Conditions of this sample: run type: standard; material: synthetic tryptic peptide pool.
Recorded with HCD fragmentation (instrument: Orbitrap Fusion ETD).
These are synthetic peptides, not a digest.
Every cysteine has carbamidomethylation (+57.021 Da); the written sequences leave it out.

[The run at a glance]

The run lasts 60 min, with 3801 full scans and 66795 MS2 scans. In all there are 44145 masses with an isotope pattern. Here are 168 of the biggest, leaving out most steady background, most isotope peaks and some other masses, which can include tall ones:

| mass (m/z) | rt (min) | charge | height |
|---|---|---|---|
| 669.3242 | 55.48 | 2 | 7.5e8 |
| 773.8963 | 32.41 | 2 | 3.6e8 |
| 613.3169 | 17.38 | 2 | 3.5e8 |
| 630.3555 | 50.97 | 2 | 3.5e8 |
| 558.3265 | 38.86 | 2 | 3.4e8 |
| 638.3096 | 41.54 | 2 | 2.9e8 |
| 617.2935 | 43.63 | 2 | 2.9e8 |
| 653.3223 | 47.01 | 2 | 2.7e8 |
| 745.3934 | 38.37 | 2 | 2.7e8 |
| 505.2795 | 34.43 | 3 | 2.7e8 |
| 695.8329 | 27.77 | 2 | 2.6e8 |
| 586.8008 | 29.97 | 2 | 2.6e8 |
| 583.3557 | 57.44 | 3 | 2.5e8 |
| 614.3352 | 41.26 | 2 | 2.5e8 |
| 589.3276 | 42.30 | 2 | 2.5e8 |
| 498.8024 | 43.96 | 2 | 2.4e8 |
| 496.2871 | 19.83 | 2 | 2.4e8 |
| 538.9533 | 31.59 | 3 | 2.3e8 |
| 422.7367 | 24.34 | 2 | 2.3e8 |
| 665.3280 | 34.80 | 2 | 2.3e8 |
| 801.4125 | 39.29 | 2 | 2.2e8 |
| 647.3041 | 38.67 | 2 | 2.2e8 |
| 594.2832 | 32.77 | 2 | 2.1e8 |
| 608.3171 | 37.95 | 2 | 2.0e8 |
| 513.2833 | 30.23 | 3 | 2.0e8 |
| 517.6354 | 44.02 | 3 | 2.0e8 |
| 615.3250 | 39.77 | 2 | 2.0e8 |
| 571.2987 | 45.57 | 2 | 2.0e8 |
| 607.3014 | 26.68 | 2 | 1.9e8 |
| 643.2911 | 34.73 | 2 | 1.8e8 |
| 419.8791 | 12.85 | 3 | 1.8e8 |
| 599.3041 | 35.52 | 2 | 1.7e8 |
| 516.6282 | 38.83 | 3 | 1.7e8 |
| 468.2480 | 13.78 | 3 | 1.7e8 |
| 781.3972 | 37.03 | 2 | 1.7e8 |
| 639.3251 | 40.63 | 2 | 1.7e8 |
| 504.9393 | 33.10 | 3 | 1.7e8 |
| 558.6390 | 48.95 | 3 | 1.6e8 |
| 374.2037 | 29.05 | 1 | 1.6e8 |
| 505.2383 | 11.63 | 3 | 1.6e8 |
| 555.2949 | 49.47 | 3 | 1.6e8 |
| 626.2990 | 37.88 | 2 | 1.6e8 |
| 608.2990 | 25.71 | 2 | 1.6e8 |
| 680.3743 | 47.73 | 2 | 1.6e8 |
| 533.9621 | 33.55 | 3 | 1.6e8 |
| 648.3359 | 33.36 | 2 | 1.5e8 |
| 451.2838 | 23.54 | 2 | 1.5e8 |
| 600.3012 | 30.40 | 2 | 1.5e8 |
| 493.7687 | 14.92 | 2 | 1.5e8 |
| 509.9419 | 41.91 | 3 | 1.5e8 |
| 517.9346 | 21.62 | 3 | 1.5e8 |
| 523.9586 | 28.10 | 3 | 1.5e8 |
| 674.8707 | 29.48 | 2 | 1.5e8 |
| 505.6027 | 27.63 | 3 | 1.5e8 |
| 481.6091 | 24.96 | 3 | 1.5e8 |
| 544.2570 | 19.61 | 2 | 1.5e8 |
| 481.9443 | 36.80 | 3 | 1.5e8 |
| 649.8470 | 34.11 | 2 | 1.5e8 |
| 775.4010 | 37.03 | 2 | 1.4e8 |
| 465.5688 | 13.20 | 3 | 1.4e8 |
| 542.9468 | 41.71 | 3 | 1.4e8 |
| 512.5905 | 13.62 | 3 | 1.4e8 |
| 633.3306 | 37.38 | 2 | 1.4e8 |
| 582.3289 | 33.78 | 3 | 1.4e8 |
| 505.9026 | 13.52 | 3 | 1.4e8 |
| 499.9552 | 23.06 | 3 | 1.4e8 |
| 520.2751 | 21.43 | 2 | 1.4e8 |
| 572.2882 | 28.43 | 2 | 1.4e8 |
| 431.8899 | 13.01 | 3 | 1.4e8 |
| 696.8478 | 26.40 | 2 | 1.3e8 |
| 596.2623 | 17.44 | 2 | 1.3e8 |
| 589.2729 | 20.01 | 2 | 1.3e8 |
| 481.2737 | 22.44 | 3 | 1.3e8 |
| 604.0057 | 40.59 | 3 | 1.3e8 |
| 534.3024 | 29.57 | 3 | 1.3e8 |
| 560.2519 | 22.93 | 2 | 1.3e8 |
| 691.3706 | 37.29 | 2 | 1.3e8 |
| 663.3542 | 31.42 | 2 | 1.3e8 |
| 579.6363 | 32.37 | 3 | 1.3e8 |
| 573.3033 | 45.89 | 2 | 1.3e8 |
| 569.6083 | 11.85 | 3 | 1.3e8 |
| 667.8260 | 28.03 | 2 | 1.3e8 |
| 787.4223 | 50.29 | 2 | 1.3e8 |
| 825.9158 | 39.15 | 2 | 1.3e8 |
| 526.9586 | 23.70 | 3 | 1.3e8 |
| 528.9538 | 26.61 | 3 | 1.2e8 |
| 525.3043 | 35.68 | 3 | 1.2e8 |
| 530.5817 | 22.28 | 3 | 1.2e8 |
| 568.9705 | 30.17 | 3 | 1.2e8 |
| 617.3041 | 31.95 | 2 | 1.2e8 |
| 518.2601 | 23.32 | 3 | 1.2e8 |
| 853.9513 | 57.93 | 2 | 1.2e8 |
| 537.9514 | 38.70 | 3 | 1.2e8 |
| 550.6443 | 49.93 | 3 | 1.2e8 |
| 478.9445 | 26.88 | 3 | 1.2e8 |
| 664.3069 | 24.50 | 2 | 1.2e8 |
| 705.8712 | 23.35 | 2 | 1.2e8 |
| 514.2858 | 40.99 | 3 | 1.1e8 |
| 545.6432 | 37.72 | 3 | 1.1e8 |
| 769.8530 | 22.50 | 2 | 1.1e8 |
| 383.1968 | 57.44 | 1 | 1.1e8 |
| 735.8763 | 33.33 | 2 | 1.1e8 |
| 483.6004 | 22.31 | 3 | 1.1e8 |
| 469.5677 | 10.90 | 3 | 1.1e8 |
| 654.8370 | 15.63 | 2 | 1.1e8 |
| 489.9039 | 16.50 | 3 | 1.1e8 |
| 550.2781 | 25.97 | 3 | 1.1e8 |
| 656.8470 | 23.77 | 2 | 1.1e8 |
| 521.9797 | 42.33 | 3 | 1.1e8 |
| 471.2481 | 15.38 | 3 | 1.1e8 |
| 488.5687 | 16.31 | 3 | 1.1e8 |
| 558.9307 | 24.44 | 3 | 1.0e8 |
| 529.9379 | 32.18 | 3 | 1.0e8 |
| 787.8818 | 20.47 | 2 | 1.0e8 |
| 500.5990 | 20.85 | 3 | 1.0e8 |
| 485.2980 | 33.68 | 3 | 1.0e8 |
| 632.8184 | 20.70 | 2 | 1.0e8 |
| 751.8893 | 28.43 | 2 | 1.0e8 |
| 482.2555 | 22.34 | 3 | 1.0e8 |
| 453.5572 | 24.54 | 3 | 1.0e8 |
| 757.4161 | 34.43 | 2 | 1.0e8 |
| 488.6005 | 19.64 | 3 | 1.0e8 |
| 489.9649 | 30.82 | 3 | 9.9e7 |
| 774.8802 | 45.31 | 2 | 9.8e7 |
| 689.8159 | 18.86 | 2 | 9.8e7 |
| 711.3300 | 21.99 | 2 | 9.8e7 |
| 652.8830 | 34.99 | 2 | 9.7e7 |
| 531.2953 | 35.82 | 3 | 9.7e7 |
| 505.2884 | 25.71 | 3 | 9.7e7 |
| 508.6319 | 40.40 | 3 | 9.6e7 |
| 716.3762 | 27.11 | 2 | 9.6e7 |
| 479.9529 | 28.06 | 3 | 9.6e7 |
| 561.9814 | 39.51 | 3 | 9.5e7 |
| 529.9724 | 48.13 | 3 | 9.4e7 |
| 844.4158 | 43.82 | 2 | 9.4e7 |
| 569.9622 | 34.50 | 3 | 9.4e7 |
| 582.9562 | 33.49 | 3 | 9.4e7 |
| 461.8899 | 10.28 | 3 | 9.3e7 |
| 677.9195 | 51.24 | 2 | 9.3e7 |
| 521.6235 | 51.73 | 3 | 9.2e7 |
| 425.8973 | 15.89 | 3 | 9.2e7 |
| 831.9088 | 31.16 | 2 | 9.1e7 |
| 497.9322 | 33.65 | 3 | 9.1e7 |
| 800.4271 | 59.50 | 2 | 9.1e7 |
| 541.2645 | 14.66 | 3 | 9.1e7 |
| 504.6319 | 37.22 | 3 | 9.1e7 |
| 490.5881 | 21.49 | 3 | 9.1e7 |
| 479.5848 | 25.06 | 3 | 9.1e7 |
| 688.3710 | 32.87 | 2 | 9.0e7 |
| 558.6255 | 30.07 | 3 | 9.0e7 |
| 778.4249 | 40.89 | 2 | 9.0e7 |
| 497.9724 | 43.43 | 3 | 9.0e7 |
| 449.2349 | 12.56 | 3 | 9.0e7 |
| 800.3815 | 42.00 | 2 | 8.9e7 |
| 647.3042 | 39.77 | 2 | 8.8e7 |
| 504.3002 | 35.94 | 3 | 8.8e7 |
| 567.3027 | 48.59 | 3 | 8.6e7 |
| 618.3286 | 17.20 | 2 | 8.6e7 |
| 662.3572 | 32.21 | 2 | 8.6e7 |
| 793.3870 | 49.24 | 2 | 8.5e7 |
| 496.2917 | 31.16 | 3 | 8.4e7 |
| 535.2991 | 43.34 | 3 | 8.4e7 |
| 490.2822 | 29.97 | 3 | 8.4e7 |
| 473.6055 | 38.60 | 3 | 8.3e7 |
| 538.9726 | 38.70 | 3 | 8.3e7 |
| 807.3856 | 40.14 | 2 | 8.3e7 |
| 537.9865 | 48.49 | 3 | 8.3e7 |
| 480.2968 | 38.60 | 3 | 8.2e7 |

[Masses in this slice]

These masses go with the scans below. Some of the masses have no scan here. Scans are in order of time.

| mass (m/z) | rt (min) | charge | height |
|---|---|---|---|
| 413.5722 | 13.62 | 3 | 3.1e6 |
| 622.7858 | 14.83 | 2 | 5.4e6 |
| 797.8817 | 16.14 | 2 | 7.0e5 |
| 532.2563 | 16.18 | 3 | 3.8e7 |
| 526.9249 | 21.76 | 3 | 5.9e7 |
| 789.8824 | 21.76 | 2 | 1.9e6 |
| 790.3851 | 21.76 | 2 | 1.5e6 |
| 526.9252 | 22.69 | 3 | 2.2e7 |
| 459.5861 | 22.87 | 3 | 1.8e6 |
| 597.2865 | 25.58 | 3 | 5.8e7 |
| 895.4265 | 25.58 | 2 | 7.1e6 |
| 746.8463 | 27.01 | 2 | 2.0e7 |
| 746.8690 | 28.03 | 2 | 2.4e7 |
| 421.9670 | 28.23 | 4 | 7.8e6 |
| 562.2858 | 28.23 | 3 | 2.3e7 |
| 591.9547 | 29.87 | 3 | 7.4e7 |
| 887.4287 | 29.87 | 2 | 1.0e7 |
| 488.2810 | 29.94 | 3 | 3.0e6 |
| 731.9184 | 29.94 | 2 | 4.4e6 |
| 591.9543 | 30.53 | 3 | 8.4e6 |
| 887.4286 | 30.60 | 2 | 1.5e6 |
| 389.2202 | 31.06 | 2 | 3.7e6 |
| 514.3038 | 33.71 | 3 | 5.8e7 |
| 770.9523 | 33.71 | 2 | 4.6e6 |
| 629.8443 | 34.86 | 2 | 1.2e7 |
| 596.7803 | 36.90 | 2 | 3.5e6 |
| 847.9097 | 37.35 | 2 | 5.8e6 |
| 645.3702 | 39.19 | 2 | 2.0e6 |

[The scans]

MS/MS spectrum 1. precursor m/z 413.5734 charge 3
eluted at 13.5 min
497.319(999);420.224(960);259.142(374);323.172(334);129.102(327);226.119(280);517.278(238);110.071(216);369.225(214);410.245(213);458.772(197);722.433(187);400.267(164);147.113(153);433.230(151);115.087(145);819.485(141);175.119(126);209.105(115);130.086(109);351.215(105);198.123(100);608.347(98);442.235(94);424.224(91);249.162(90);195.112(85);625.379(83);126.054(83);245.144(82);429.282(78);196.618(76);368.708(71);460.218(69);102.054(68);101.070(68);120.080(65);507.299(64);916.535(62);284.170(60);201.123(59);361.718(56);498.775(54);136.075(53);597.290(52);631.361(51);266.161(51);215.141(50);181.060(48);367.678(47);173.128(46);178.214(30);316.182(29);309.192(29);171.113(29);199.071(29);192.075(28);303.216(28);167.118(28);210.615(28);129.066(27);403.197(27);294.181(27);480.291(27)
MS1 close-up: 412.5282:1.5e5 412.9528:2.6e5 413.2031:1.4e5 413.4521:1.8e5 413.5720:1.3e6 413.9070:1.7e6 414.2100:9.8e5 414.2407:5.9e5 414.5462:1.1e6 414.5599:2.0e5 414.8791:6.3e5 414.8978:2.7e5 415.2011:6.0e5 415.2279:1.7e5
Hits:
1. PQPPPPQPPRK (99%)
Marked peaks:
497.319 → y(4)
420.224 → b(4)
323.172 → b(3)
129.102 → y(1)-H2O
226.119 → b(2)
517.278 → b(5)
410.245 → y(7)²⁺
458.772 → y(8)²⁺
722.433 → y(6)
400.267 → y(3)
147.113 → y(1)
819.485 → y(7)
130.086 → y(1)-NH3
351.215 → internal-PPR
198.123 → a(2)
608.347 → y(5)-NH3
249.162 → y(4)²⁺
195.112 → internal-PP
625.379 → y(5)
101.070 → immonium Q
507.299 → y(9)²⁺
916.535 → y(8)
361.718 → y(6)²⁺
303.216 → y(2)
167.118 → internal-PP-CO
403.197 → b(4)-NH3
480.291 → y(4)-NH3

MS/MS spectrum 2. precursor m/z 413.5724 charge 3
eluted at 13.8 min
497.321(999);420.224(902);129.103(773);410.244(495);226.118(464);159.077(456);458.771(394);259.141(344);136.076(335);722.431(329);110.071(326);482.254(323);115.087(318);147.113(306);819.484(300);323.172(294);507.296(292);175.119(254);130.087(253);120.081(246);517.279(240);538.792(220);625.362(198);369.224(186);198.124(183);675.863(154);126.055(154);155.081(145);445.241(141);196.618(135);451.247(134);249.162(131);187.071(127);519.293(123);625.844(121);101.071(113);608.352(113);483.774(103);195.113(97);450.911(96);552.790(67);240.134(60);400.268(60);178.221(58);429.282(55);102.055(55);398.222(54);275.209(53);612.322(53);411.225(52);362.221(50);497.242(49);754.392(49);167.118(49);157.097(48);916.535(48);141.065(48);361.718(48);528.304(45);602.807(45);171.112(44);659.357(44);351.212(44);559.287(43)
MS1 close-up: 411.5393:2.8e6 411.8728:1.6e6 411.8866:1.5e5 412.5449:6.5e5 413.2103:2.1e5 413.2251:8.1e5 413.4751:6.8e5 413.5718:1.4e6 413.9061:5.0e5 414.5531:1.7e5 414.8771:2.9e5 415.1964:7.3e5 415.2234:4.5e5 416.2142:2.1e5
Same precursor as scan 1 and at about the same time. Recurring here: scan 1's y(4)²⁺, y(6), y(6)²⁺, y(7), y(7)²⁺, y(8), y(8)²⁺ and y(9)²⁺.
Hits:
1. PQPPPPQPPRK (99%)
Marked peaks:
497.321 → y(4)
420.224 → b(4)
129.103 → y(1)-H2O
410.244 → y(7)²⁺
226.118 → b(2)
458.771 → y(8)²⁺
722.431 → y(6)
147.113 → y(1)
819.484 → y(7)
323.172 → b(3)
507.296 → y(9)²⁺
130.087 → y(1)-NH3
517.279 → b(5)
198.124 → a(2)
249.162 → y(4)²⁺
101.071 → immonium Q
608.352 → y(5)-NH3
195.113 → internal-PP
400.268 → y(3)
167.118 → internal-PP-CO
916.535 → y(8)
361.718 → y(6)²⁺
351.212 → internal-PPR

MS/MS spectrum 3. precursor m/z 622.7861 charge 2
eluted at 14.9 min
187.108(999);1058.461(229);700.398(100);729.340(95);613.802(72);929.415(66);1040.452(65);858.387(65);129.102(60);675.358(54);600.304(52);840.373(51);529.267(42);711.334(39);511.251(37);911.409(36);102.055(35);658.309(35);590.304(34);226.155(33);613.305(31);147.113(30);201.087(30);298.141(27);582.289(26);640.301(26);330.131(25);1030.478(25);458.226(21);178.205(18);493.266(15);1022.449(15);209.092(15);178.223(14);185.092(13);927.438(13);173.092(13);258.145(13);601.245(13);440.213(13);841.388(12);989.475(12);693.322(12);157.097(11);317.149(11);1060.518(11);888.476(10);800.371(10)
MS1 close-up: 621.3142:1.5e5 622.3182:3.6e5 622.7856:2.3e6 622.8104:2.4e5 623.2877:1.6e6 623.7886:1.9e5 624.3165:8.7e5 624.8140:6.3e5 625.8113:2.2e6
Hits:
1. EAEKAAEEAEPA (99%)
Marked peaks:
187.108 → y(2)
1058.461 → b(10)
729.340 → b(7)
929.415 → b(9)
1040.452 → b(10)-H2O
858.387 → b(8)
600.304 → b(6)
840.373 → b(8)-H2O
529.267 → b(5)
711.334 → b(7)-H2O
511.251 → b(5)-H2O
911.409 → b(9)-H2O
102.055 → a(1)
201.087 → b(2)
298.141 → y(3)-H2O
582.289 → b(6)-H2O
330.131 → b(3)
1030.478 → a(10)
458.226 → b(4)
173.092 → a(2)
258.145 → internal-EK
440.213 → b(4)-H2O
841.388 → b(8)-H2O+i

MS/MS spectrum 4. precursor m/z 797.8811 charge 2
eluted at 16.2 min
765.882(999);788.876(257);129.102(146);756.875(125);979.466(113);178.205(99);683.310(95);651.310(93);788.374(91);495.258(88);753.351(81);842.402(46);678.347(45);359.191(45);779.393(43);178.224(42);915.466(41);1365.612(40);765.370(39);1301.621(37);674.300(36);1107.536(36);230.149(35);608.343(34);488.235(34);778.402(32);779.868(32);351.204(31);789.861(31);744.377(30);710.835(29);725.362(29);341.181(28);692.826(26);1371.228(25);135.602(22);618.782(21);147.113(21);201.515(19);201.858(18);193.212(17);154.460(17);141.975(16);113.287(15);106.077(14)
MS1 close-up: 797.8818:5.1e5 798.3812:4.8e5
Hits:
1. TKEEQHSM[Oxidation]LGSGFK (99%)
Marked peaks:
765.882 → parent-CH4SO²⁺
788.876 → parent-H2O²⁺
129.102 → y(1)-H2O
979.466 → y(9)
683.310 → y(12)²⁺
651.310 → b(12)²⁺
495.258 → y(5)
753.351 → b(6)
842.402 → y(8)
359.191 → b(3)
915.466 → y(9)-CH4SO
1365.612 → y(12)
1301.621 → y(12)-CH4SO
674.300 → y(12)-H2O²⁺
1107.536 → y(10)
230.149 → b(2)
608.343 → y(6)
488.235 → b(4)
778.402 → y(8)-CH4SO
351.204 → y(3)
725.362 → a(6)
341.181 → b(3)-H2O
618.782 → y(11)²⁺
147.113 → y(1)

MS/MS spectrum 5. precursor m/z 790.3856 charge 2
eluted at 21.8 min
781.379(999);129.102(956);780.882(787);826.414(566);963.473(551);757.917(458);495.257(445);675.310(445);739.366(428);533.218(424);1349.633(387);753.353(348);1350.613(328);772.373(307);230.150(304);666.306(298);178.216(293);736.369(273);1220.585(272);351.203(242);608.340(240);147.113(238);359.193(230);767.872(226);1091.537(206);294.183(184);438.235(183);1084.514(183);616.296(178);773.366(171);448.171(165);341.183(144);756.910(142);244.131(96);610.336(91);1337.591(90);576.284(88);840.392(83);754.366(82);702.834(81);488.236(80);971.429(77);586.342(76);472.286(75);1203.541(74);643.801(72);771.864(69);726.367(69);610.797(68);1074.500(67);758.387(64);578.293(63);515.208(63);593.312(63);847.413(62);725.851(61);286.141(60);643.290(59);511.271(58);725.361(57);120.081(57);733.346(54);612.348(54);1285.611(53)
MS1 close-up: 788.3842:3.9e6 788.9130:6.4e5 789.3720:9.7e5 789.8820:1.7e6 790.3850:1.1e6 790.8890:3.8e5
Hits:
1. TKEEQHSMLGSGFK selected as M+1 (99%)
Marked peaks:
781.379 → parent-NH3²⁺
129.102 → y(1)-H2O
780.882 → parent-H2O²⁺
826.414 → y(8)
963.473 → y(9)
495.257 → y(5)
675.310 → y(12)²⁺
1349.633 → y(12)
753.353 → b(6)
230.150 → b(2)
666.306 → y(12)-H2O²⁺
1220.585 → y(11)
351.203 → y(3)
608.340 → y(6)
147.113 → y(1)
359.193 → b(3)
1091.537 → y(10)
294.183 → y(2)
438.235 → y(4)
1084.514 → b(9)
616.296 → b(5)
341.183 → b(3)-H2O
840.392 → b(7)
754.366 → b(6)+i
488.236 → b(4)
971.429 → b(8)
1203.541 → y(11)-NH3
643.801 → b(12)²⁺+i
726.367 → a(6)+i
610.797 → y(11)²⁺
1074.500 → y(10)-NH3
643.290 → b(12)²⁺
725.361 → a(6)
120.081 → immonium F

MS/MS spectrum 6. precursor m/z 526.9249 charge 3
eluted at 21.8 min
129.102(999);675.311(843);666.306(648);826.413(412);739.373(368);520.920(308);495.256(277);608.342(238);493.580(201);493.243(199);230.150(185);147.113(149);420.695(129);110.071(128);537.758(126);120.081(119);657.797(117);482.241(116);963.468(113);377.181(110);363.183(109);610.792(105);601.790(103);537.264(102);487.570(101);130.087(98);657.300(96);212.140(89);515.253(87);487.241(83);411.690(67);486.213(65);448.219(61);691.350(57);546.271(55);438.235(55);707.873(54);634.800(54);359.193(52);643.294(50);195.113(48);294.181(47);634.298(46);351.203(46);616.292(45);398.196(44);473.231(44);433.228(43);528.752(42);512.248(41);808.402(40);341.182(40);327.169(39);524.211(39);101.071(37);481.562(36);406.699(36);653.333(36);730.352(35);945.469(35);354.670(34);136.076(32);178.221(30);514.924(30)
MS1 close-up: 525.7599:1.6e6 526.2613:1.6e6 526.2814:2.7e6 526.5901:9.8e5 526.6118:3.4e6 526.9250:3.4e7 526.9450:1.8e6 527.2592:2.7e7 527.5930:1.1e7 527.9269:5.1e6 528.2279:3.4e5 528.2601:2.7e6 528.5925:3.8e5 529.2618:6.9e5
Compared with scan 4, the neutral mass is about 15.99 Da lighter. The peaks in common include scan 4's b(2), b(3), y(1), y(3), y(5) and y(6). Moved by the same mass, divided by the ion's charge: that scan's y(8) to 826.413, y(9) to 963.468, y(11)²⁺ to 610.792, y(12)²⁺ to 675.311.
Hits:
1. TKEEQHSMLGSGFK (99%)
Marked peaks:
129.102 → y(1)-H2O
675.311 → y(12)²⁺
666.306 → y(12)-H2O²⁺
826.413 → y(8)
739.373 → y(7)
520.920 → parent-H2O³⁺
495.256 → y(5)
608.342 → y(6)
493.580 → y(13)³⁺+i
493.243 → y(13)³⁺
230.150 → b(2)
147.113 → y(1)
420.695 → b(7)²⁺
110.071 → immonium H
537.758 → y(10)-NH3²⁺
120.081 → immonium F
482.241 → y(9)²⁺
963.468 → y(9)
377.181 → b(6)²⁺
610.792 → y(11)²⁺
601.790 → y(11)-H2O²⁺
537.264 → y(10)-H2O²⁺
130.087 → y(1)-NH3
212.140 → b(2)-H2O
515.253 → internal-KEEQ
411.690 → b(7)-H2O²⁺
486.213 → b(8)²⁺
546.271 → y(10)²⁺
438.235 → y(4)
634.800 → b(12)-H2O²⁺+i
359.193 → b(3)
643.294 → b(12)²⁺
294.181 → y(2)
634.298 → b(12)-H2O²⁺
351.203 → y(3)
616.292 → b(5)
473.231 → y(9)-H2O²⁺
808.402 → y(8)-H2O
341.182 → b(3)-H2O
524.211 → internal-EEQH
101.071 → immonium Q
730.352 → y(13)-H2O²⁺
945.469 → y(9)-H2O

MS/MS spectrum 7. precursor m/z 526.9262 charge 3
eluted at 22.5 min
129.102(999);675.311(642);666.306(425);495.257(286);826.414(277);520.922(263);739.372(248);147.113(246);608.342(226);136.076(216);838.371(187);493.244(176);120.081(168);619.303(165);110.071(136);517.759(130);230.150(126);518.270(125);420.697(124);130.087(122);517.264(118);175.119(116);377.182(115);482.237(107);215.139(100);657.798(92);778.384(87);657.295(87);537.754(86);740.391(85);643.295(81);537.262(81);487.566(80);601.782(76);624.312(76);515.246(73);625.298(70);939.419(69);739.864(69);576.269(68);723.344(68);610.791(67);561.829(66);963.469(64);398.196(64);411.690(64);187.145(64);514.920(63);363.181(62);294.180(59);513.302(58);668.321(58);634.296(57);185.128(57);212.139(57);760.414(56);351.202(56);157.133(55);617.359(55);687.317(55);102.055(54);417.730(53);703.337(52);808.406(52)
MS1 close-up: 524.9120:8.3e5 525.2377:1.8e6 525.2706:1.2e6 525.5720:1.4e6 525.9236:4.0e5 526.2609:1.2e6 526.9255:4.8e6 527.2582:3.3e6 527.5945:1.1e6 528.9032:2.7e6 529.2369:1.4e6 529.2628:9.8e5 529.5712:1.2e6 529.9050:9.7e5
Same precursor as scan 6. Recurring here: that scan's y(5), y(6), y(8), y(9), y(9)²⁺, y(11)²⁺, y(12)²⁺ and y(13)³⁺.
Hits:
1. TKEEQHSMLGSGFK (99%)
Marked peaks:
129.102 → y(1)-H2O
675.311 → y(12)²⁺
666.306 → y(12)-H2O²⁺
495.257 → y(5)
826.414 → y(8)
520.922 → parent-H2O³⁺
147.113 → y(1)
608.342 → y(6)
493.244 → y(13)³⁺
120.081 → immonium F
110.071 → immonium H
230.150 → b(2)
420.697 → b(7)²⁺
130.087 → y(1)-NH3
377.182 → b(6)²⁺
482.237 → y(9)²⁺
537.754 → y(10)-NH3²⁺
643.295 → b(12)²⁺
537.262 → y(10)-H2O²⁺
601.782 → y(11)-H2O²⁺
515.246 → internal-KEEQ
610.791 → y(11)²⁺
963.469 → y(9)
411.690 → b(7)-H2O²⁺
294.180 → y(2)
634.296 → b(12)-H2O²⁺
212.139 → b(2)-H2O
351.202 → y(3)
102.055 → immonium E
808.406 → y(8)-H2O

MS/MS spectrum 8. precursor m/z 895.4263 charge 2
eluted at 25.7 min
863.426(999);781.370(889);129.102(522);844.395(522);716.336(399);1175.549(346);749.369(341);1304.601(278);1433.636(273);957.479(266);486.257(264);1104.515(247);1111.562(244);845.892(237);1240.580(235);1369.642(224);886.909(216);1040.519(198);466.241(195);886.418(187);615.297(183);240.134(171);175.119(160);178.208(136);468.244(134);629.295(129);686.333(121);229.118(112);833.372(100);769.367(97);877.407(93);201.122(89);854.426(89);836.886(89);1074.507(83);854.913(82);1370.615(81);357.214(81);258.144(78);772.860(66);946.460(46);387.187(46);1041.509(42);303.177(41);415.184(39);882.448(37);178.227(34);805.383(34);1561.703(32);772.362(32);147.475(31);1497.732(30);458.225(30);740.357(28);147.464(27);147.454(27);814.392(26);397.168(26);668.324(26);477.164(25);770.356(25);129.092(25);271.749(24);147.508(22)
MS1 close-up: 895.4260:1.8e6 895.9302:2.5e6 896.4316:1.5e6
Hits:
1. VEKEEAM[Oxidation]IQSYYQR (99%)
Marked peaks:
863.426 → parent-CH4SO²⁺
781.370 → y(12)²⁺
844.395 → y(6)
716.336 → y(5)
1175.549 → y(9)
749.369 → y(12)-CH4SO²⁺
1304.601 → y(10)
1433.636 → y(11)
957.479 → y(7)
486.257 → b(4)
1104.515 → y(8)
1111.562 → y(9)-CH4SO
845.892 → y(13)²⁺
1240.580 → y(10)-CH4SO
1369.642 → y(11)-CH4SO
886.909 → parent-NH3²⁺
1040.519 → y(8)-CH4SO
466.241 → y(3)
886.418 → parent-H2O²⁺
615.297 → b(5)
240.134 → internal-EK-H2O
175.119 → y(1)
468.244 → b(4)-H2O
686.333 → b(6)
229.118 → b(2)
833.372 → b(7)
769.367 → b(7)-CH4SO
201.122 → a(2)
836.886 → y(13)-H2O²⁺
1074.507 → b(9)
357.214 → b(3)
258.144 → internal-EK
772.860 → y(12)-NH3²⁺
946.460 → b(8)
387.187 → internal-EKE
1041.509 → y(8)-CH4SO+i
303.177 → y(2)
882.448 → b(8)-CH4SO
805.383 → a(7)
772.362 → y(12)-H2O²⁺
1497.732 → y(12)-CH4SO
458.225 → internal-KEEA
668.324 → b(6)-H2O
477.164 → internal-EEAM[Oxidation]

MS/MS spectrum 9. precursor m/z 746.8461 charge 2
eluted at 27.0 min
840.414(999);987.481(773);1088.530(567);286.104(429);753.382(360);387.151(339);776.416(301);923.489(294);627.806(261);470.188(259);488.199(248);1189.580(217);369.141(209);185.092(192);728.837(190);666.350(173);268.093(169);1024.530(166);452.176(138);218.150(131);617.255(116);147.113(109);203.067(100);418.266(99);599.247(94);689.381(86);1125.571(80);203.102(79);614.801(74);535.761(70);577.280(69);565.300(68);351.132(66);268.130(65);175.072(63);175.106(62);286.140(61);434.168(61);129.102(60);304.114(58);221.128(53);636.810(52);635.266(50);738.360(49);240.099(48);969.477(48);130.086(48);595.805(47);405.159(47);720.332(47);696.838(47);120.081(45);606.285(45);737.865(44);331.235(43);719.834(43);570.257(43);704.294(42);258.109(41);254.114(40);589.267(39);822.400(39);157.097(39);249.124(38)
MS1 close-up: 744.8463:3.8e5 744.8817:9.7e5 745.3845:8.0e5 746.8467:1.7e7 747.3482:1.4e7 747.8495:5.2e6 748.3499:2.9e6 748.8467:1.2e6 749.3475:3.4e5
Hits:
1. DSTTTFSSTM[Oxidation]SLAK (99%)
Marked peaks:
840.414 → y(8)
987.481 → y(9)
1088.530 → y(10)
286.104 → b(3)-H2O
753.382 → y(7)
387.151 → b(4)-H2O
776.416 → y(8)-CH4SO
923.489 → y(9)-CH4SO
488.199 → b(5)-H2O
1189.580 → y(11)
185.092 → internal-TT-H2O
666.350 → y(6)
1024.530 → y(10)-CH4SO
218.150 → y(2)
147.113 → y(1)
203.067 → b(2)
418.266 → y(4)
689.381 → y(7)-CH4SO
1125.571 → y(11)-CH4SO
203.102 → internal-TT
535.761 → y(10)-H2O²⁺
565.300 → y(5)
175.072 → a(2)
175.106 → internal-TT-CO
129.102 → y(1)-H2O
304.114 → b(3)
221.128 → internal-TF-CO
636.810 → y(12)-H2O²⁺
635.266 → b(6)-H2O
969.477 → y(9)-H2O
130.086 → y(1)-NH3
405.159 → b(4)
120.081 → immonium F
331.235 → y(3)
822.400 → y(8)-H2O
249.124 → internal-TF

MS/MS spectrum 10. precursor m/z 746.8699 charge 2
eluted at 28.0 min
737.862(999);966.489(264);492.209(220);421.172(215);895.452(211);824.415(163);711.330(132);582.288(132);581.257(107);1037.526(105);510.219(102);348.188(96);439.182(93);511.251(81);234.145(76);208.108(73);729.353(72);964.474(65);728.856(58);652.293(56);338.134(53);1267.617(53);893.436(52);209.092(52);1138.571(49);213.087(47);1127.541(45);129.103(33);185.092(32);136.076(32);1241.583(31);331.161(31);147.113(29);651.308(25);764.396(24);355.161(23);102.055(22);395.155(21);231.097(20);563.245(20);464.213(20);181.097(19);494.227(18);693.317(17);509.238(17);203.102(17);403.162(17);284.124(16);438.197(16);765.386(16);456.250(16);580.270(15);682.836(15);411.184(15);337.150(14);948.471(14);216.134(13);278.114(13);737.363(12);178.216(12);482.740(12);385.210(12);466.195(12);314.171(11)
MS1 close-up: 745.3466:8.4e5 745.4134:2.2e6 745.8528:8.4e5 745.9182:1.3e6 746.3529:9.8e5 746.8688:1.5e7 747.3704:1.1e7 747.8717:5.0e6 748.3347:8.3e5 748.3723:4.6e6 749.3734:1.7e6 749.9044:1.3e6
Hits:
1. QPETAAALEAYNSK (99%)
Marked peaks:
737.862 → parent-H2O²⁺
966.489 → y(9)
895.452 → y(8)
824.415 → y(7)
711.330 → y(6)
582.288 → y(5)
581.257 → b(6)-NH3
1037.526 → y(10)
510.219 → b(5)-NH3
348.188 → y(3)
439.182 → b(4)-NH3
511.251 → y(4)
234.145 → y(2)
208.108 → b(2)-H2O
964.474 → b(10)-H2O
652.293 → b(7)-NH3
338.134 → b(3)-NH3
1267.617 → y(12)
893.436 → b(9)-H2O
209.092 → b(2)-NH3
1138.571 → y(11)
213.087 → internal-ET-H2O
1127.541 → b(11)-H2O
129.103 → y(1)-H2O
136.076 → immonium Y
1241.583 → b(12)-H2O
331.161 → y(3)-NH3
147.113 → y(1)
651.308 → b(7)-H2O
764.396 → b(8)-H2O
355.161 → b(3)
102.055 → immonium E
231.097 → internal-ET
494.227 → y(4)-NH3
693.317 → y(6)-H2O
509.238 → b(5)-H2O
203.102 → internal-ET-CO
438.197 → b(4)-H2O
580.270 → b(6)-H2O
682.836 → y(13)²⁺
337.150 → b(3)-H2O
948.471 → y(9)-H2O
216.134 → y(2)-H2O
278.114 → internal-YN
385.210 → internal-AALE
314.171 → internal-ALE

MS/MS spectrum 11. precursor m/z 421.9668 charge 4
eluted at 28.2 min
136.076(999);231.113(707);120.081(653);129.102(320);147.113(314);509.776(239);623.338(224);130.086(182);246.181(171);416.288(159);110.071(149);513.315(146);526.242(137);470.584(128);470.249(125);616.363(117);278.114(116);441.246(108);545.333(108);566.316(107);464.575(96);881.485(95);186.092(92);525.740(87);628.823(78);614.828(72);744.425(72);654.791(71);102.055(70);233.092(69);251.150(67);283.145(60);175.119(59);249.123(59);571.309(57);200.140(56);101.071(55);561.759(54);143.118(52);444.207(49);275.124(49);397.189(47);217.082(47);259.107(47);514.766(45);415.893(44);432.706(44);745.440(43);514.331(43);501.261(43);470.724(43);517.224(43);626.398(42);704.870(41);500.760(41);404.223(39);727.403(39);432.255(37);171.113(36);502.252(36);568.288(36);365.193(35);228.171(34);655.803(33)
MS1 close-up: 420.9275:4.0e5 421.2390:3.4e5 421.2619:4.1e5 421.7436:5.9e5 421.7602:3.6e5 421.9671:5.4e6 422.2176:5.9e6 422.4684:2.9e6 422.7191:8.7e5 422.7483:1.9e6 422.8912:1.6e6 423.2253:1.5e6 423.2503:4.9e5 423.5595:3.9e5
Hits:
1. EFYNLHHQAEGLVK (99%)
Marked peaks:
136.076 → immonium Y
120.081 → immonium F
129.102 → y(1)-H2O
147.113 → y(1)
509.776 → y(9)²⁺
623.338 → y(11)²⁺
130.086 → y(1)-NH3
246.181 → y(2)
416.288 → y(4)
110.071 → immonium H
526.242 → b(8)-H2O²⁺
470.584 → y(12)³⁺+i
470.249 → y(12)³⁺
616.363 → y(6)
278.114 → internal-YN
441.246 → y(8)²⁺
545.333 → y(5)
566.316 → y(10)²⁺
881.485 → y(8)
614.828 → y(11)-NH3²⁺
744.425 → y(7)
654.791 → b(11)-H2O²⁺
102.055 → a(1)
251.150 → internal-LH
249.123 → a(2)
101.071 → immonium Q
561.759 → b(9)-H2O²⁺
143.118 → internal-GL-CO
275.124 → internal-HH
259.107 → b(2)-H2O
415.893 → y(11)³⁺
745.440 → y(7)+i
501.261 → y(9)-NH3²⁺
704.870 → y(12)²⁺
727.403 → y(7)-NH3
171.113 → internal-GL
502.252 → internal-NLHH
365.193 → internal-NLH
228.171 → y(2)-H2O

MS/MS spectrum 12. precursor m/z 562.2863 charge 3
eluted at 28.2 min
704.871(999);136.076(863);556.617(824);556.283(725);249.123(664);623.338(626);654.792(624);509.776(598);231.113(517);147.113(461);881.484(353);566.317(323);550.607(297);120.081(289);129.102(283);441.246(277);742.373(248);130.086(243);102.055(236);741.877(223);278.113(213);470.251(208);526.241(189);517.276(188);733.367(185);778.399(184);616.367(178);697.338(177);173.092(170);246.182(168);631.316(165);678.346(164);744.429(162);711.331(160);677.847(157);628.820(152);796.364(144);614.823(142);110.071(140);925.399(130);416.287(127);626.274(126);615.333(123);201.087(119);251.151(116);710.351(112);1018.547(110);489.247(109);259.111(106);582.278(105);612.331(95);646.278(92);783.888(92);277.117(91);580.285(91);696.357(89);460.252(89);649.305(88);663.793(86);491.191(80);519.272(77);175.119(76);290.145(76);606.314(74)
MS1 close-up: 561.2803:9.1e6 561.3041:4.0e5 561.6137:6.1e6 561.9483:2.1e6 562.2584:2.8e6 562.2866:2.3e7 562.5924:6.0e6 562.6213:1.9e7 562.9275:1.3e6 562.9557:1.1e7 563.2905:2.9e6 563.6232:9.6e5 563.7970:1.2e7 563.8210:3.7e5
The same neutral mass as scan 11, in a different charge state and at about the same time. Shared peaks include scan 11's y(7), y(8), y(8)²⁺, y(9)²⁺, y(10)²⁺, y(11)²⁺, y(12)²⁺ and y(12)³⁺.
Hits:
1. EFYNLHHQAEGLVK (99%)
Marked peaks:
704.871 → y(12)²⁺
136.076 → immonium Y
556.617 → parent-NH3³⁺
556.283 → parent-H2O³⁺
249.123 → a(2)
623.338 → y(11)²⁺
654.792 → b(11)-H2O²⁺
509.776 → y(9)²⁺
147.113 → y(1)
881.484 → y(8)
566.317 → y(10)²⁺
120.081 → immonium F
129.102 → y(1)-H2O
441.246 → y(8)²⁺
130.086 → y(1)-NH3
102.055 → a(1)
278.113 → internal-YN
470.251 → y(12)³⁺
526.241 → b(8)-H2O²⁺
778.399 → y(13)²⁺
616.367 → y(6)
173.092 → internal-AE-CO
246.182 → y(2)
744.429 → y(7)
711.331 → b(12)-H2O²⁺
614.823 → y(11)-NH3²⁺
110.071 → immonium H
416.287 → y(4)
615.333 → y(11)-NH3²⁺+i
201.087 → internal-AE
251.151 → internal-LH
1018.547 → y(9)
259.111 → b(2)-H2O
277.117 → b(2)
696.357 → y(12)-NH3²⁺
663.793 → b(11)²⁺
519.272 → y(13)³⁺

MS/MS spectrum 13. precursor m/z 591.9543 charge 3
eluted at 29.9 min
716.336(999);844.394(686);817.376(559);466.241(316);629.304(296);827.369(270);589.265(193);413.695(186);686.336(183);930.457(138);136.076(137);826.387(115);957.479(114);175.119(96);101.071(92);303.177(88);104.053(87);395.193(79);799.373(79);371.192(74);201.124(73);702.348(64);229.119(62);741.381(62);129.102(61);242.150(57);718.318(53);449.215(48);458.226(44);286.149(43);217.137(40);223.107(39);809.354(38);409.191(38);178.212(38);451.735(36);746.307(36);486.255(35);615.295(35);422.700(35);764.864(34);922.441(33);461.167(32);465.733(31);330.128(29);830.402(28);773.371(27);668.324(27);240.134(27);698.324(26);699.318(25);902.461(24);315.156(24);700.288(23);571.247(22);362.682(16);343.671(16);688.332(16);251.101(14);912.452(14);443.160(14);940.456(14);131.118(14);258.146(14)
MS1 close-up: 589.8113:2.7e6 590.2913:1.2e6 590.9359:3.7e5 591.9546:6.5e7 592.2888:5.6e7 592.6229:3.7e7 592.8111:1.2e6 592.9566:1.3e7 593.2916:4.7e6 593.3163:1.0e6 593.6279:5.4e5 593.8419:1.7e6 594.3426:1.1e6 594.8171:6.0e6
Relative to scan 8, the neutral mass is about 16.00 Da lighter. Recurring here: that scan's b(5), b(6), y(1), y(2), y(3), y(5), y(6) and y(7). Moved by the same mass, divided by the ion's charge: that scan's b(7) to 817.376, b(8) to 930.457, y(12)²⁺ to 773.371.
Hits:
1. VEKEEAMIQSYYQR (99%)
Marked peaks:
716.336 → y(5)
844.394 → y(6)
817.376 → b(7)
466.241 → y(3)
629.304 → y(4)
827.369 → y(6)-NH3
413.695 → y(6)-H2O²⁺
686.336 → b(6)
930.457 → b(8)
136.076 → immonium Y
826.387 → y(6)-H2O
957.479 → y(7)
175.119 → y(1)
101.071 → immonium Q
303.177 → y(2)
104.053 → immonium M
201.124 → a(2)
229.119 → b(2)
242.150 → internal-IQ
449.215 → y(3)-NH3
458.226 → internal-KEEA
286.149 → y(2)-NH3
223.107 → internal-SY-CO
409.191 → b(7)²⁺
486.255 → b(4)
615.295 → b(5)
422.700 → y(6)²⁺
764.864 → y(12)-NH3²⁺
461.167 → internal-EEAM
465.733 → b(8)²⁺
330.128 → internal-EEA
773.371 → y(12)²⁺
668.324 → b(6)-H2O
240.134 → internal-EK-H2O
698.324 → y(5)-H2O
902.461 → a(8)
315.156 → y(4)²⁺
343.671 → b(6)²⁺
251.101 → internal-SY
912.452 → b(8)-H2O
940.456 → y(7)-NH3
258.146 → internal-EK

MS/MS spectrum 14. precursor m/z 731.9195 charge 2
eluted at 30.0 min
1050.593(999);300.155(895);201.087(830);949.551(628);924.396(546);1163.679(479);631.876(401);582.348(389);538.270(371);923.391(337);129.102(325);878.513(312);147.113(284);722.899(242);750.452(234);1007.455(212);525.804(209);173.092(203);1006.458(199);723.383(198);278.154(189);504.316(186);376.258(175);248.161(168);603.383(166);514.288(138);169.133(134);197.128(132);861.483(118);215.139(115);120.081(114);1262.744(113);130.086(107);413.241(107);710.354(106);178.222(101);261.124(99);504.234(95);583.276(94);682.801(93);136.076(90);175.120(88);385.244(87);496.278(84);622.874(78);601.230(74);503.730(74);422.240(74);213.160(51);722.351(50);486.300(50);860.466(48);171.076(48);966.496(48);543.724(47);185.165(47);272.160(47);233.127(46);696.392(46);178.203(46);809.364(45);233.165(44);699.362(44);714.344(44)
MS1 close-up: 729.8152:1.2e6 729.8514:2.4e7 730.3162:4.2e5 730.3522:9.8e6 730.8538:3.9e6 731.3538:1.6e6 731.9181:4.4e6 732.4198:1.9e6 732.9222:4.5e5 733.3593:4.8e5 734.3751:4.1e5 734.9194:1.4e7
Hits:
1. AEVLTAQFVQKTK (99%)
Marked peaks:
1050.593 → y(9)
300.155 → b(3)
201.087 → b(2)
949.551 → y(8)
1163.679 → y(10)
631.876 → y(11)²⁺
582.348 → y(10)²⁺
129.102 → y(1)-H2O
878.513 → y(7)
147.113 → y(1)
750.452 → y(6)
525.804 → y(9)²⁺
173.092 → a(2)
504.316 → y(4)
376.258 → y(3)
248.161 → y(2)
603.383 → y(5)
514.288 → b(5)
197.128 → internal-LT-H2O
861.483 → y(7)-NH3
215.139 → internal-LT
120.081 → immonium F
1262.744 → y(11)
130.086 → y(1)-NH3
413.241 → b(4)
385.244 → a(4)
496.278 → b(5)-H2O
622.874 → y(11)-H2O²⁺
213.160 → internal-VL
486.300 → y(4)-H2O
860.466 → b(8)
185.165 → internal-VL-CO
272.160 → a(3)
696.392 → y(12)²⁺

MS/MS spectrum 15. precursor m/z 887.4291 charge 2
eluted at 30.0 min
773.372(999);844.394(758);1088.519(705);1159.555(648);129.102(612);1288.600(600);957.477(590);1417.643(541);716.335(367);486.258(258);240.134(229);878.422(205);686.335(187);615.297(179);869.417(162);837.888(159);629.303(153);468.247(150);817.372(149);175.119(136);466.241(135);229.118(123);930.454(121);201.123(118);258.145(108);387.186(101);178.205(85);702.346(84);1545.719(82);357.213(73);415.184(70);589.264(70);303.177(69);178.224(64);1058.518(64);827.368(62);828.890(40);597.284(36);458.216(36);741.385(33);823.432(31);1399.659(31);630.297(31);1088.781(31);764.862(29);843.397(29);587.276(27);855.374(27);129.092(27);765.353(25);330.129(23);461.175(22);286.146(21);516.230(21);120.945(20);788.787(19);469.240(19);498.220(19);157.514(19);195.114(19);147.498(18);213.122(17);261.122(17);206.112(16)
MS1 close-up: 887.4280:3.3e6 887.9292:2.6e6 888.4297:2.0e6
Same neutral mass as scan 13, in a different charge state and at about the same time. The peaks in common include scan 13's y(1), y(2), y(3), y(4), y(5), y(6), y(7) and y(12)²⁺.
Hits:
1. VEKEEAMIQSYYQR (99%)
Marked peaks:
773.372 → y(12)²⁺
844.394 → y(6)
1088.519 → y(8)
1159.555 → y(9)
1288.600 → y(10)
957.477 → y(7)
1417.643 → y(11)
716.335 → y(5)
486.258 → b(4)
240.134 → internal-EK-H2O
878.422 → parent-H2O²⁺
686.335 → b(6)
615.297 → b(5)
837.888 → y(13)²⁺
629.303 → y(4)
468.247 → b(4)-H2O
817.372 → b(7)
175.119 → y(1)
466.241 → y(3)
229.118 → b(2)
930.454 → b(8)
201.123 → a(2)
258.145 → internal-EK
387.186 → internal-EKE
357.213 → b(3)
303.177 → y(2)
1058.518 → b(9)
827.368 → y(6)-NH3
828.890 → y(13)-H2O²⁺
597.284 → b(5)-H2O
630.297 → y(4)+i
764.862 → y(12)-NH3²⁺
765.353 → y(12)-NH3²⁺+i
330.129 → internal-EEA
461.175 → internal-EEAM
516.230 → internal-EKEE

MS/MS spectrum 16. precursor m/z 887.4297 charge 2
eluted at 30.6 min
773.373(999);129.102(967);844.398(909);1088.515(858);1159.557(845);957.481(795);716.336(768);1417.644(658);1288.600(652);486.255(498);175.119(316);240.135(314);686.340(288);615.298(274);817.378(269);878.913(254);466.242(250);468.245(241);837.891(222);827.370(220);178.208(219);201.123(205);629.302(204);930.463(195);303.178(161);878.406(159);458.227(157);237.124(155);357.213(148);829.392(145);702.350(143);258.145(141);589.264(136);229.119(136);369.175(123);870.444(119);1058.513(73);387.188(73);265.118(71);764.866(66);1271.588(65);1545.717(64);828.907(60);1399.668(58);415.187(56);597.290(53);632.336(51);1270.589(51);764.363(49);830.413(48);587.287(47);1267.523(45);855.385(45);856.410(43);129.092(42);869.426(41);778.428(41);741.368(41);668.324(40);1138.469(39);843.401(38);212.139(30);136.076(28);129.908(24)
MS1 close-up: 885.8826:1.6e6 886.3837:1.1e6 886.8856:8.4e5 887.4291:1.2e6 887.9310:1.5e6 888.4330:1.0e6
The same precursor as scan 15. Shared peaks include that scan's y(6), y(7), y(8), y(9), y(10), y(11), y(12)²⁺ and y(13)²⁺.
Hits:
1. VEKEEAMIQSYYQR (99%)
Marked peaks:
773.373 → y(12)²⁺
844.398 → y(6)
1088.515 → y(8)
1159.557 → y(9)
957.481 → y(7)
716.336 → y(5)
1417.644 → y(11)
1288.600 → y(10)
486.255 → b(4)
175.119 → y(1)
240.135 → internal-EK-H2O
686.340 → b(6)
615.298 → b(5)
817.378 → b(7)
878.913 → parent-NH3²⁺
466.242 → y(3)
468.245 → b(4)-H2O
837.891 → y(13)²⁺
827.370 → y(6)-NH3
201.123 → a(2)
629.302 → y(4)
930.463 → b(8)
303.178 → y(2)
458.227 → internal-KEEA
357.213 → b(3)
258.145 → internal-EK
229.119 → b(2)
369.175 → internal-EKE-H2O
1058.513 → b(9)
387.188 → internal-EKE
764.866 → y(12)-NH3²⁺
1271.588 → y(10)-NH3
597.290 → b(5)-H2O
1270.589 → y(10)-H2O
764.363 → y(12)-H2O²⁺
668.324 → b(6)-H2O
136.076 → immonium Y

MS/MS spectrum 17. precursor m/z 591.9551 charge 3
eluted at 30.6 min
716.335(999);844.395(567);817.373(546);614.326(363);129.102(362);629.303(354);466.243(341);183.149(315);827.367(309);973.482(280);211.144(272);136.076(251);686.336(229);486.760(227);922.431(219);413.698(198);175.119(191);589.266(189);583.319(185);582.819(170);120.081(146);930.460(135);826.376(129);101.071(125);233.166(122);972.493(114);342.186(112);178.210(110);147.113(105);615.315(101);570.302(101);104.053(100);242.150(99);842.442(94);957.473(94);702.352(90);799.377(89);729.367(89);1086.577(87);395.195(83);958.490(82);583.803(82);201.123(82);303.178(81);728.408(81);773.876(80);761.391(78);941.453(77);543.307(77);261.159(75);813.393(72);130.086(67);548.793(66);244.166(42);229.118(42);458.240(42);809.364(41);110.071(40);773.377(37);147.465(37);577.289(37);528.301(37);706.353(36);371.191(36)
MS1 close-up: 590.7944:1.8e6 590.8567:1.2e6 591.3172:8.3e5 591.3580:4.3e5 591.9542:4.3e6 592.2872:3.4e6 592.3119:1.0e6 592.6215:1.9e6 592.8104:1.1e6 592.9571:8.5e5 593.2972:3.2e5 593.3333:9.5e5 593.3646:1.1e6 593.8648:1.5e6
Same neutral mass as scan 15, at another charge. Recurring here: scan 15's y(1), y(2), y(3), y(4), y(5), y(6), y(7) and y(12)²⁺.
Hits:
1. VEKEEAMIQSYYQR (99%)
Marked peaks:
716.335 → y(5)
844.395 → y(6)
817.373 → b(7)
629.303 → y(4)
466.243 → y(3)
827.367 → y(6)-NH3
136.076 → immonium Y
686.336 → b(6)
413.698 → y(6)-H2O²⁺
175.119 → y(1)
930.460 → b(8)
826.376 → y(6)-H2O
101.071 → immonium Q
104.053 → immonium M
242.150 → internal-IQ
957.473 → y(7)
799.377 → b(7)-H2O
958.490 → y(7)+i
201.123 → a(2)
303.178 → y(2)
229.118 → b(2)
773.377 → y(12)²⁺

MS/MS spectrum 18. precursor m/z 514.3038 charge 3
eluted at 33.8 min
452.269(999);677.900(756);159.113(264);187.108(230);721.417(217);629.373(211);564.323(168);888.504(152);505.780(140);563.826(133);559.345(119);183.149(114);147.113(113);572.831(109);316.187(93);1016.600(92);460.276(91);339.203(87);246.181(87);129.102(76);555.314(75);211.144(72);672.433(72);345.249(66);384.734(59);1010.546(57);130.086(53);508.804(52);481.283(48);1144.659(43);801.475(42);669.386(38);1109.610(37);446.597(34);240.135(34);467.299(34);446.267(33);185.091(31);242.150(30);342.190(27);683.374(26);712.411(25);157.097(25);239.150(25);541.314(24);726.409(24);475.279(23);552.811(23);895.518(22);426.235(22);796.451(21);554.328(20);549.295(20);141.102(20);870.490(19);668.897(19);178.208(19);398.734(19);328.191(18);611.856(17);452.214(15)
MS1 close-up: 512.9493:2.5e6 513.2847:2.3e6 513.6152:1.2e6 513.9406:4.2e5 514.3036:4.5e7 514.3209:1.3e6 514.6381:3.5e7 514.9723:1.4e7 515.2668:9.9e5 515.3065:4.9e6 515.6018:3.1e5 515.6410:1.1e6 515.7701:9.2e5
Hits:
1. VSPLQKSEIVDVVK (99%)
Marked peaks:
452.269 → y(12)³⁺
677.900 → y(12)²⁺
159.113 → a(2)
187.108 → b(2)
721.417 → y(13)²⁺
629.373 → y(11)²⁺
564.323 → y(10)-NH3²⁺
888.504 → y(8)
563.826 → y(10)-H2O²⁺
559.345 → y(5)
183.149 → internal-PL-CO
147.113 → y(1)
572.831 → y(10)²⁺
1016.600 → y(9)
460.276 → y(4)
339.203 → internal-PLQ
246.181 → y(2)
129.102 → y(1)-H2O
211.144 → internal-PL
672.433 → y(6)
345.249 → y(3)
130.086 → y(1)-NH3
508.804 → y(9)²⁺
481.283 → y(13)³⁺
1144.659 → y(10)
801.475 → y(7)
669.386 → y(12)-NH3²⁺
467.299 → internal-PLQK
185.091 → internal-SP
242.150 → internal-LQ
683.374 → internal-PLQKSE
712.411 → y(13)-H2O²⁺
157.097 → internal-SP-CO
541.314 → b(10)²⁺
426.235 → b(8)-H2O²⁺
554.328 → internal-PLQKS
870.490 → y(8)-H2O
668.897 → y(12)-H2O²⁺
328.191 → internal-IVD

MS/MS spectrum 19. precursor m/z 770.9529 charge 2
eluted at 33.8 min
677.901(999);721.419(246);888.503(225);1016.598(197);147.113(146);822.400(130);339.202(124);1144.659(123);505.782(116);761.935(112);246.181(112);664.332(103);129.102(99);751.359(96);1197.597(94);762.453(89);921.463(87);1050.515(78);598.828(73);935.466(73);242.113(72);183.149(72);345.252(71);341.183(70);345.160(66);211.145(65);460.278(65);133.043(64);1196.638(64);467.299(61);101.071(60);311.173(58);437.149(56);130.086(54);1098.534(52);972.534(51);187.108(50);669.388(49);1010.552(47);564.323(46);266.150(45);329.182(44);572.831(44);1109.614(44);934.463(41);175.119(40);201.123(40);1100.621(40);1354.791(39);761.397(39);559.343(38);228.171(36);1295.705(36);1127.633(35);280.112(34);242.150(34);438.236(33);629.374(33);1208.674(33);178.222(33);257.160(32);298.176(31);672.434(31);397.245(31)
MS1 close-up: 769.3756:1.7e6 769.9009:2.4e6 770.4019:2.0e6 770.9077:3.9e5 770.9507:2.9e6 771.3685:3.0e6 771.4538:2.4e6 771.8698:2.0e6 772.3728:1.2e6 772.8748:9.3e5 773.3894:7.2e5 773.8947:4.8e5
The same neutral mass as scan 18, at another charge and at about the same time. Recurring here: that scan's y(6), y(8), y(9), y(10), y(10)²⁺, y(11)²⁺, y(12)²⁺ and y(13)²⁺.
Hits:
1. VSPLQKSEIVDVVK (99%)
Marked peaks:
677.901 → y(12)²⁺
721.419 → y(13)²⁺
888.503 → y(8)
1016.598 → y(9)
147.113 → y(1)
339.202 → internal-PLQ
1144.659 → y(10)
246.181 → y(2)
129.102 → y(1)-H2O
598.828 → b(11)²⁺
183.149 → internal-PL-CO
345.252 → y(3)
211.145 → internal-PL
460.278 → y(4)
1196.638 → b(11)
467.299 → internal-PLQK
101.071 → immonium Q
130.086 → y(1)-NH3
187.108 → b(2)
669.388 → y(12)-NH3²⁺
564.323 → y(10)-NH3²⁺
266.150 → b(3)-H2O
572.831 → y(10)²⁺
1354.791 → y(12)
559.343 → y(5)
228.171 → y(2)-H2O
1295.705 → b(12)
1127.633 → y(10)-NH3
242.150 → internal-LQ
629.374 → y(11)²⁺
257.160 → internal-QK
298.176 → internal-SPL
672.434 → y(6)
397.245 → b(4)

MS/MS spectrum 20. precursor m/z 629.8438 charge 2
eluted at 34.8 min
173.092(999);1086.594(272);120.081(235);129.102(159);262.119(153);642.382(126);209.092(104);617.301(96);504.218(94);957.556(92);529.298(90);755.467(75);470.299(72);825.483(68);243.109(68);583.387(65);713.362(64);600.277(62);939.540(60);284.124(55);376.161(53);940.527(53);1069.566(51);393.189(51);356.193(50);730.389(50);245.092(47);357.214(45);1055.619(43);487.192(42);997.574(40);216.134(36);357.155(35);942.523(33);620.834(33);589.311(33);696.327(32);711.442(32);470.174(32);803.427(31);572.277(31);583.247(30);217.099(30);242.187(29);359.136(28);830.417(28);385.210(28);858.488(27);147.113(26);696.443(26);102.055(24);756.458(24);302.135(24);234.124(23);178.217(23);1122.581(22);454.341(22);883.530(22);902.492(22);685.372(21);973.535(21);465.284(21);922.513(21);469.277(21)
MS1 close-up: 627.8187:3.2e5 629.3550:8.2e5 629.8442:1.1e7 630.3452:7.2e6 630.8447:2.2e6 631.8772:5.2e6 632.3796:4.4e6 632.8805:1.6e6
Hits:
1. FNNQILKVEPG (99%)
Marked peaks:
173.092 → y(2)
1086.594 → b(9)
120.081 → immonium F
262.119 → b(2)
642.382 → y(6)
617.301 → b(5)
504.218 → b(4)
957.556 → b(8)
529.298 → y(5)
755.467 → y(7)
470.299 → internal-LKVE
243.109 → internal-NQ
713.362 → b(6)-NH3
600.277 → b(5)-NH3
939.540 → b(8)-H2O
284.124 → y(3)-H2O
376.161 → b(3)
940.527 → b(8)-NH3
1069.566 → b(9)-NH3
356.193 → internal-NQI
730.389 → b(6)
245.092 → b(2)-NH3
357.214 → internal-KVE
487.192 → b(4)-NH3
997.574 → y(9)
357.155 → internal-NNQ
620.834 → parent-H2O²⁺
589.311 → a(5)
242.187 → internal-LK
359.136 → b(3)-NH3
858.488 → b(7)
102.055 → immonium E
756.458 → y(7)+i
302.135 → y(3)
234.124 → a(2)
454.341 → internal-ILKV
883.530 → y(8)
469.277 → internal-NQIL

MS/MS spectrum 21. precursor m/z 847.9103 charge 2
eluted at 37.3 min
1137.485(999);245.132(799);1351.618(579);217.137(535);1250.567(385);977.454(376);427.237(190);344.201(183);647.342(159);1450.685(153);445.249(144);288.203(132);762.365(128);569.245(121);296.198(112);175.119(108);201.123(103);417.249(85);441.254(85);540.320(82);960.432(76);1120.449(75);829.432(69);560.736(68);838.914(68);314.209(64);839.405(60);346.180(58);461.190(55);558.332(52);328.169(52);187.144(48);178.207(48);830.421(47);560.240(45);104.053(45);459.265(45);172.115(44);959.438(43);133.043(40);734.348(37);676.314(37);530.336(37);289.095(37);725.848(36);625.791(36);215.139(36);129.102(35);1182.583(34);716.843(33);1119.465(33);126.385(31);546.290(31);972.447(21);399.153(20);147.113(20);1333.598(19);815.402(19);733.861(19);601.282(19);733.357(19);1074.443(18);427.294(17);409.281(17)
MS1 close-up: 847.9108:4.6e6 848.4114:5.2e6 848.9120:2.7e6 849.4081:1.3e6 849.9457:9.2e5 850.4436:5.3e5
Hits:
1. MLVTLCQSDTEEIR (99%)
Marked peaks:
1137.485 → y(9)
245.132 → b(2)
1351.618 → y(11)
217.137 → a(2)
1250.567 → y(10)
977.454 → y(8)
427.237 → b(4)-H2O
344.201 → b(3)
647.342 → y(5)
1450.685 → y(12)
445.249 → b(4)
288.203 → y(2)
762.365 → y(6)
569.245 → y(9)²⁺
296.198 → internal-LVT-H2O
175.119 → y(1)
201.123 → internal-VT
417.249 → y(3)
540.320 → b(5)-H2O
960.432 → y(8)-NH3
1120.449 → y(9)-NH3
560.736 → y(9)-NH3²⁺
838.914 → parent-H2O²⁺
314.209 → internal-LVT
839.405 → parent-NH3²⁺
558.332 → b(5)
187.144 → internal-TL-CO
560.240 → y(9)-H2O²⁺
104.053 → immonium M
959.438 → y(8)-H2O
133.043 → immonium C(cam)
676.314 → y(11)²⁺
530.336 → a(5)
289.095 → internal-CQ
725.848 → y(12)²⁺
625.791 → y(10)²⁺
215.139 → internal-TL
716.843 → y(12)-H2O²⁺
1119.465 → y(9)-H2O
546.290 → y(4)
1333.598 → y(11)-H2O
427.294 → internal-LVTL

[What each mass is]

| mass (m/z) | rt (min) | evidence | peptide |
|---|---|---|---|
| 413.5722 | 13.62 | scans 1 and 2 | PQPPPPQPPRK |
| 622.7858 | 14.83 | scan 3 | EAEKAAEEAEPA |
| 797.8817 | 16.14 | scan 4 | TKEEQHSM[Oxidation]LGSGFK |
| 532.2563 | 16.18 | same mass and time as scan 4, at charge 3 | TKEEQHSM[Oxidation]LGSGFK |
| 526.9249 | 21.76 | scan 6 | TKEEQHSMLGSGFK |
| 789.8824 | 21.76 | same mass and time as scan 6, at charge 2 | TKEEQHSMLGSGFK |
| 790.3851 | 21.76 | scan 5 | TKEEQHSMLGSGFK selected as M+1 |
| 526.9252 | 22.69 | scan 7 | TKEEQHSMLGSGFK |
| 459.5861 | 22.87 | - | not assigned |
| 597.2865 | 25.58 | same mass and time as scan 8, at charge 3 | VEKEEAM[Oxidation]IQSYYQR |
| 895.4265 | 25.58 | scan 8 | VEKEEAM[Oxidation]IQSYYQR |
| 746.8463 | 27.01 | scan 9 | DSTTTFSSTM[Oxidation]SLAK |
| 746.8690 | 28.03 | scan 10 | QPETAAALEAYNSK |
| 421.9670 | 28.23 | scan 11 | EFYNLHHQAEGLVK |
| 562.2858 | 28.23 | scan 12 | EFYNLHHQAEGLVK |
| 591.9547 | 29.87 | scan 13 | VEKEEAMIQSYYQR |
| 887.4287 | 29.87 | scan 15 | VEKEEAMIQSYYQR |
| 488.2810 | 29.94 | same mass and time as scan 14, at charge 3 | AEVLTAQFVQKTK |
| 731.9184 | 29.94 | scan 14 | AEVLTAQFVQKTK |
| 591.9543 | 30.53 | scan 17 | VEKEEAMIQSYYQR |
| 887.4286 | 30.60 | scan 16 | VEKEEAMIQSYYQR |
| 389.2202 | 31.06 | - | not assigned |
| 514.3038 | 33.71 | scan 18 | VSPLQKSEIVDVVK |
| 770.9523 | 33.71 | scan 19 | VSPLQKSEIVDVVK |
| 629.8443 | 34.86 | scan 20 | FNNQILKVEPG |
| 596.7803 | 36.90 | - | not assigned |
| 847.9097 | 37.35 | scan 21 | MLVTLCQSDTEEIR |
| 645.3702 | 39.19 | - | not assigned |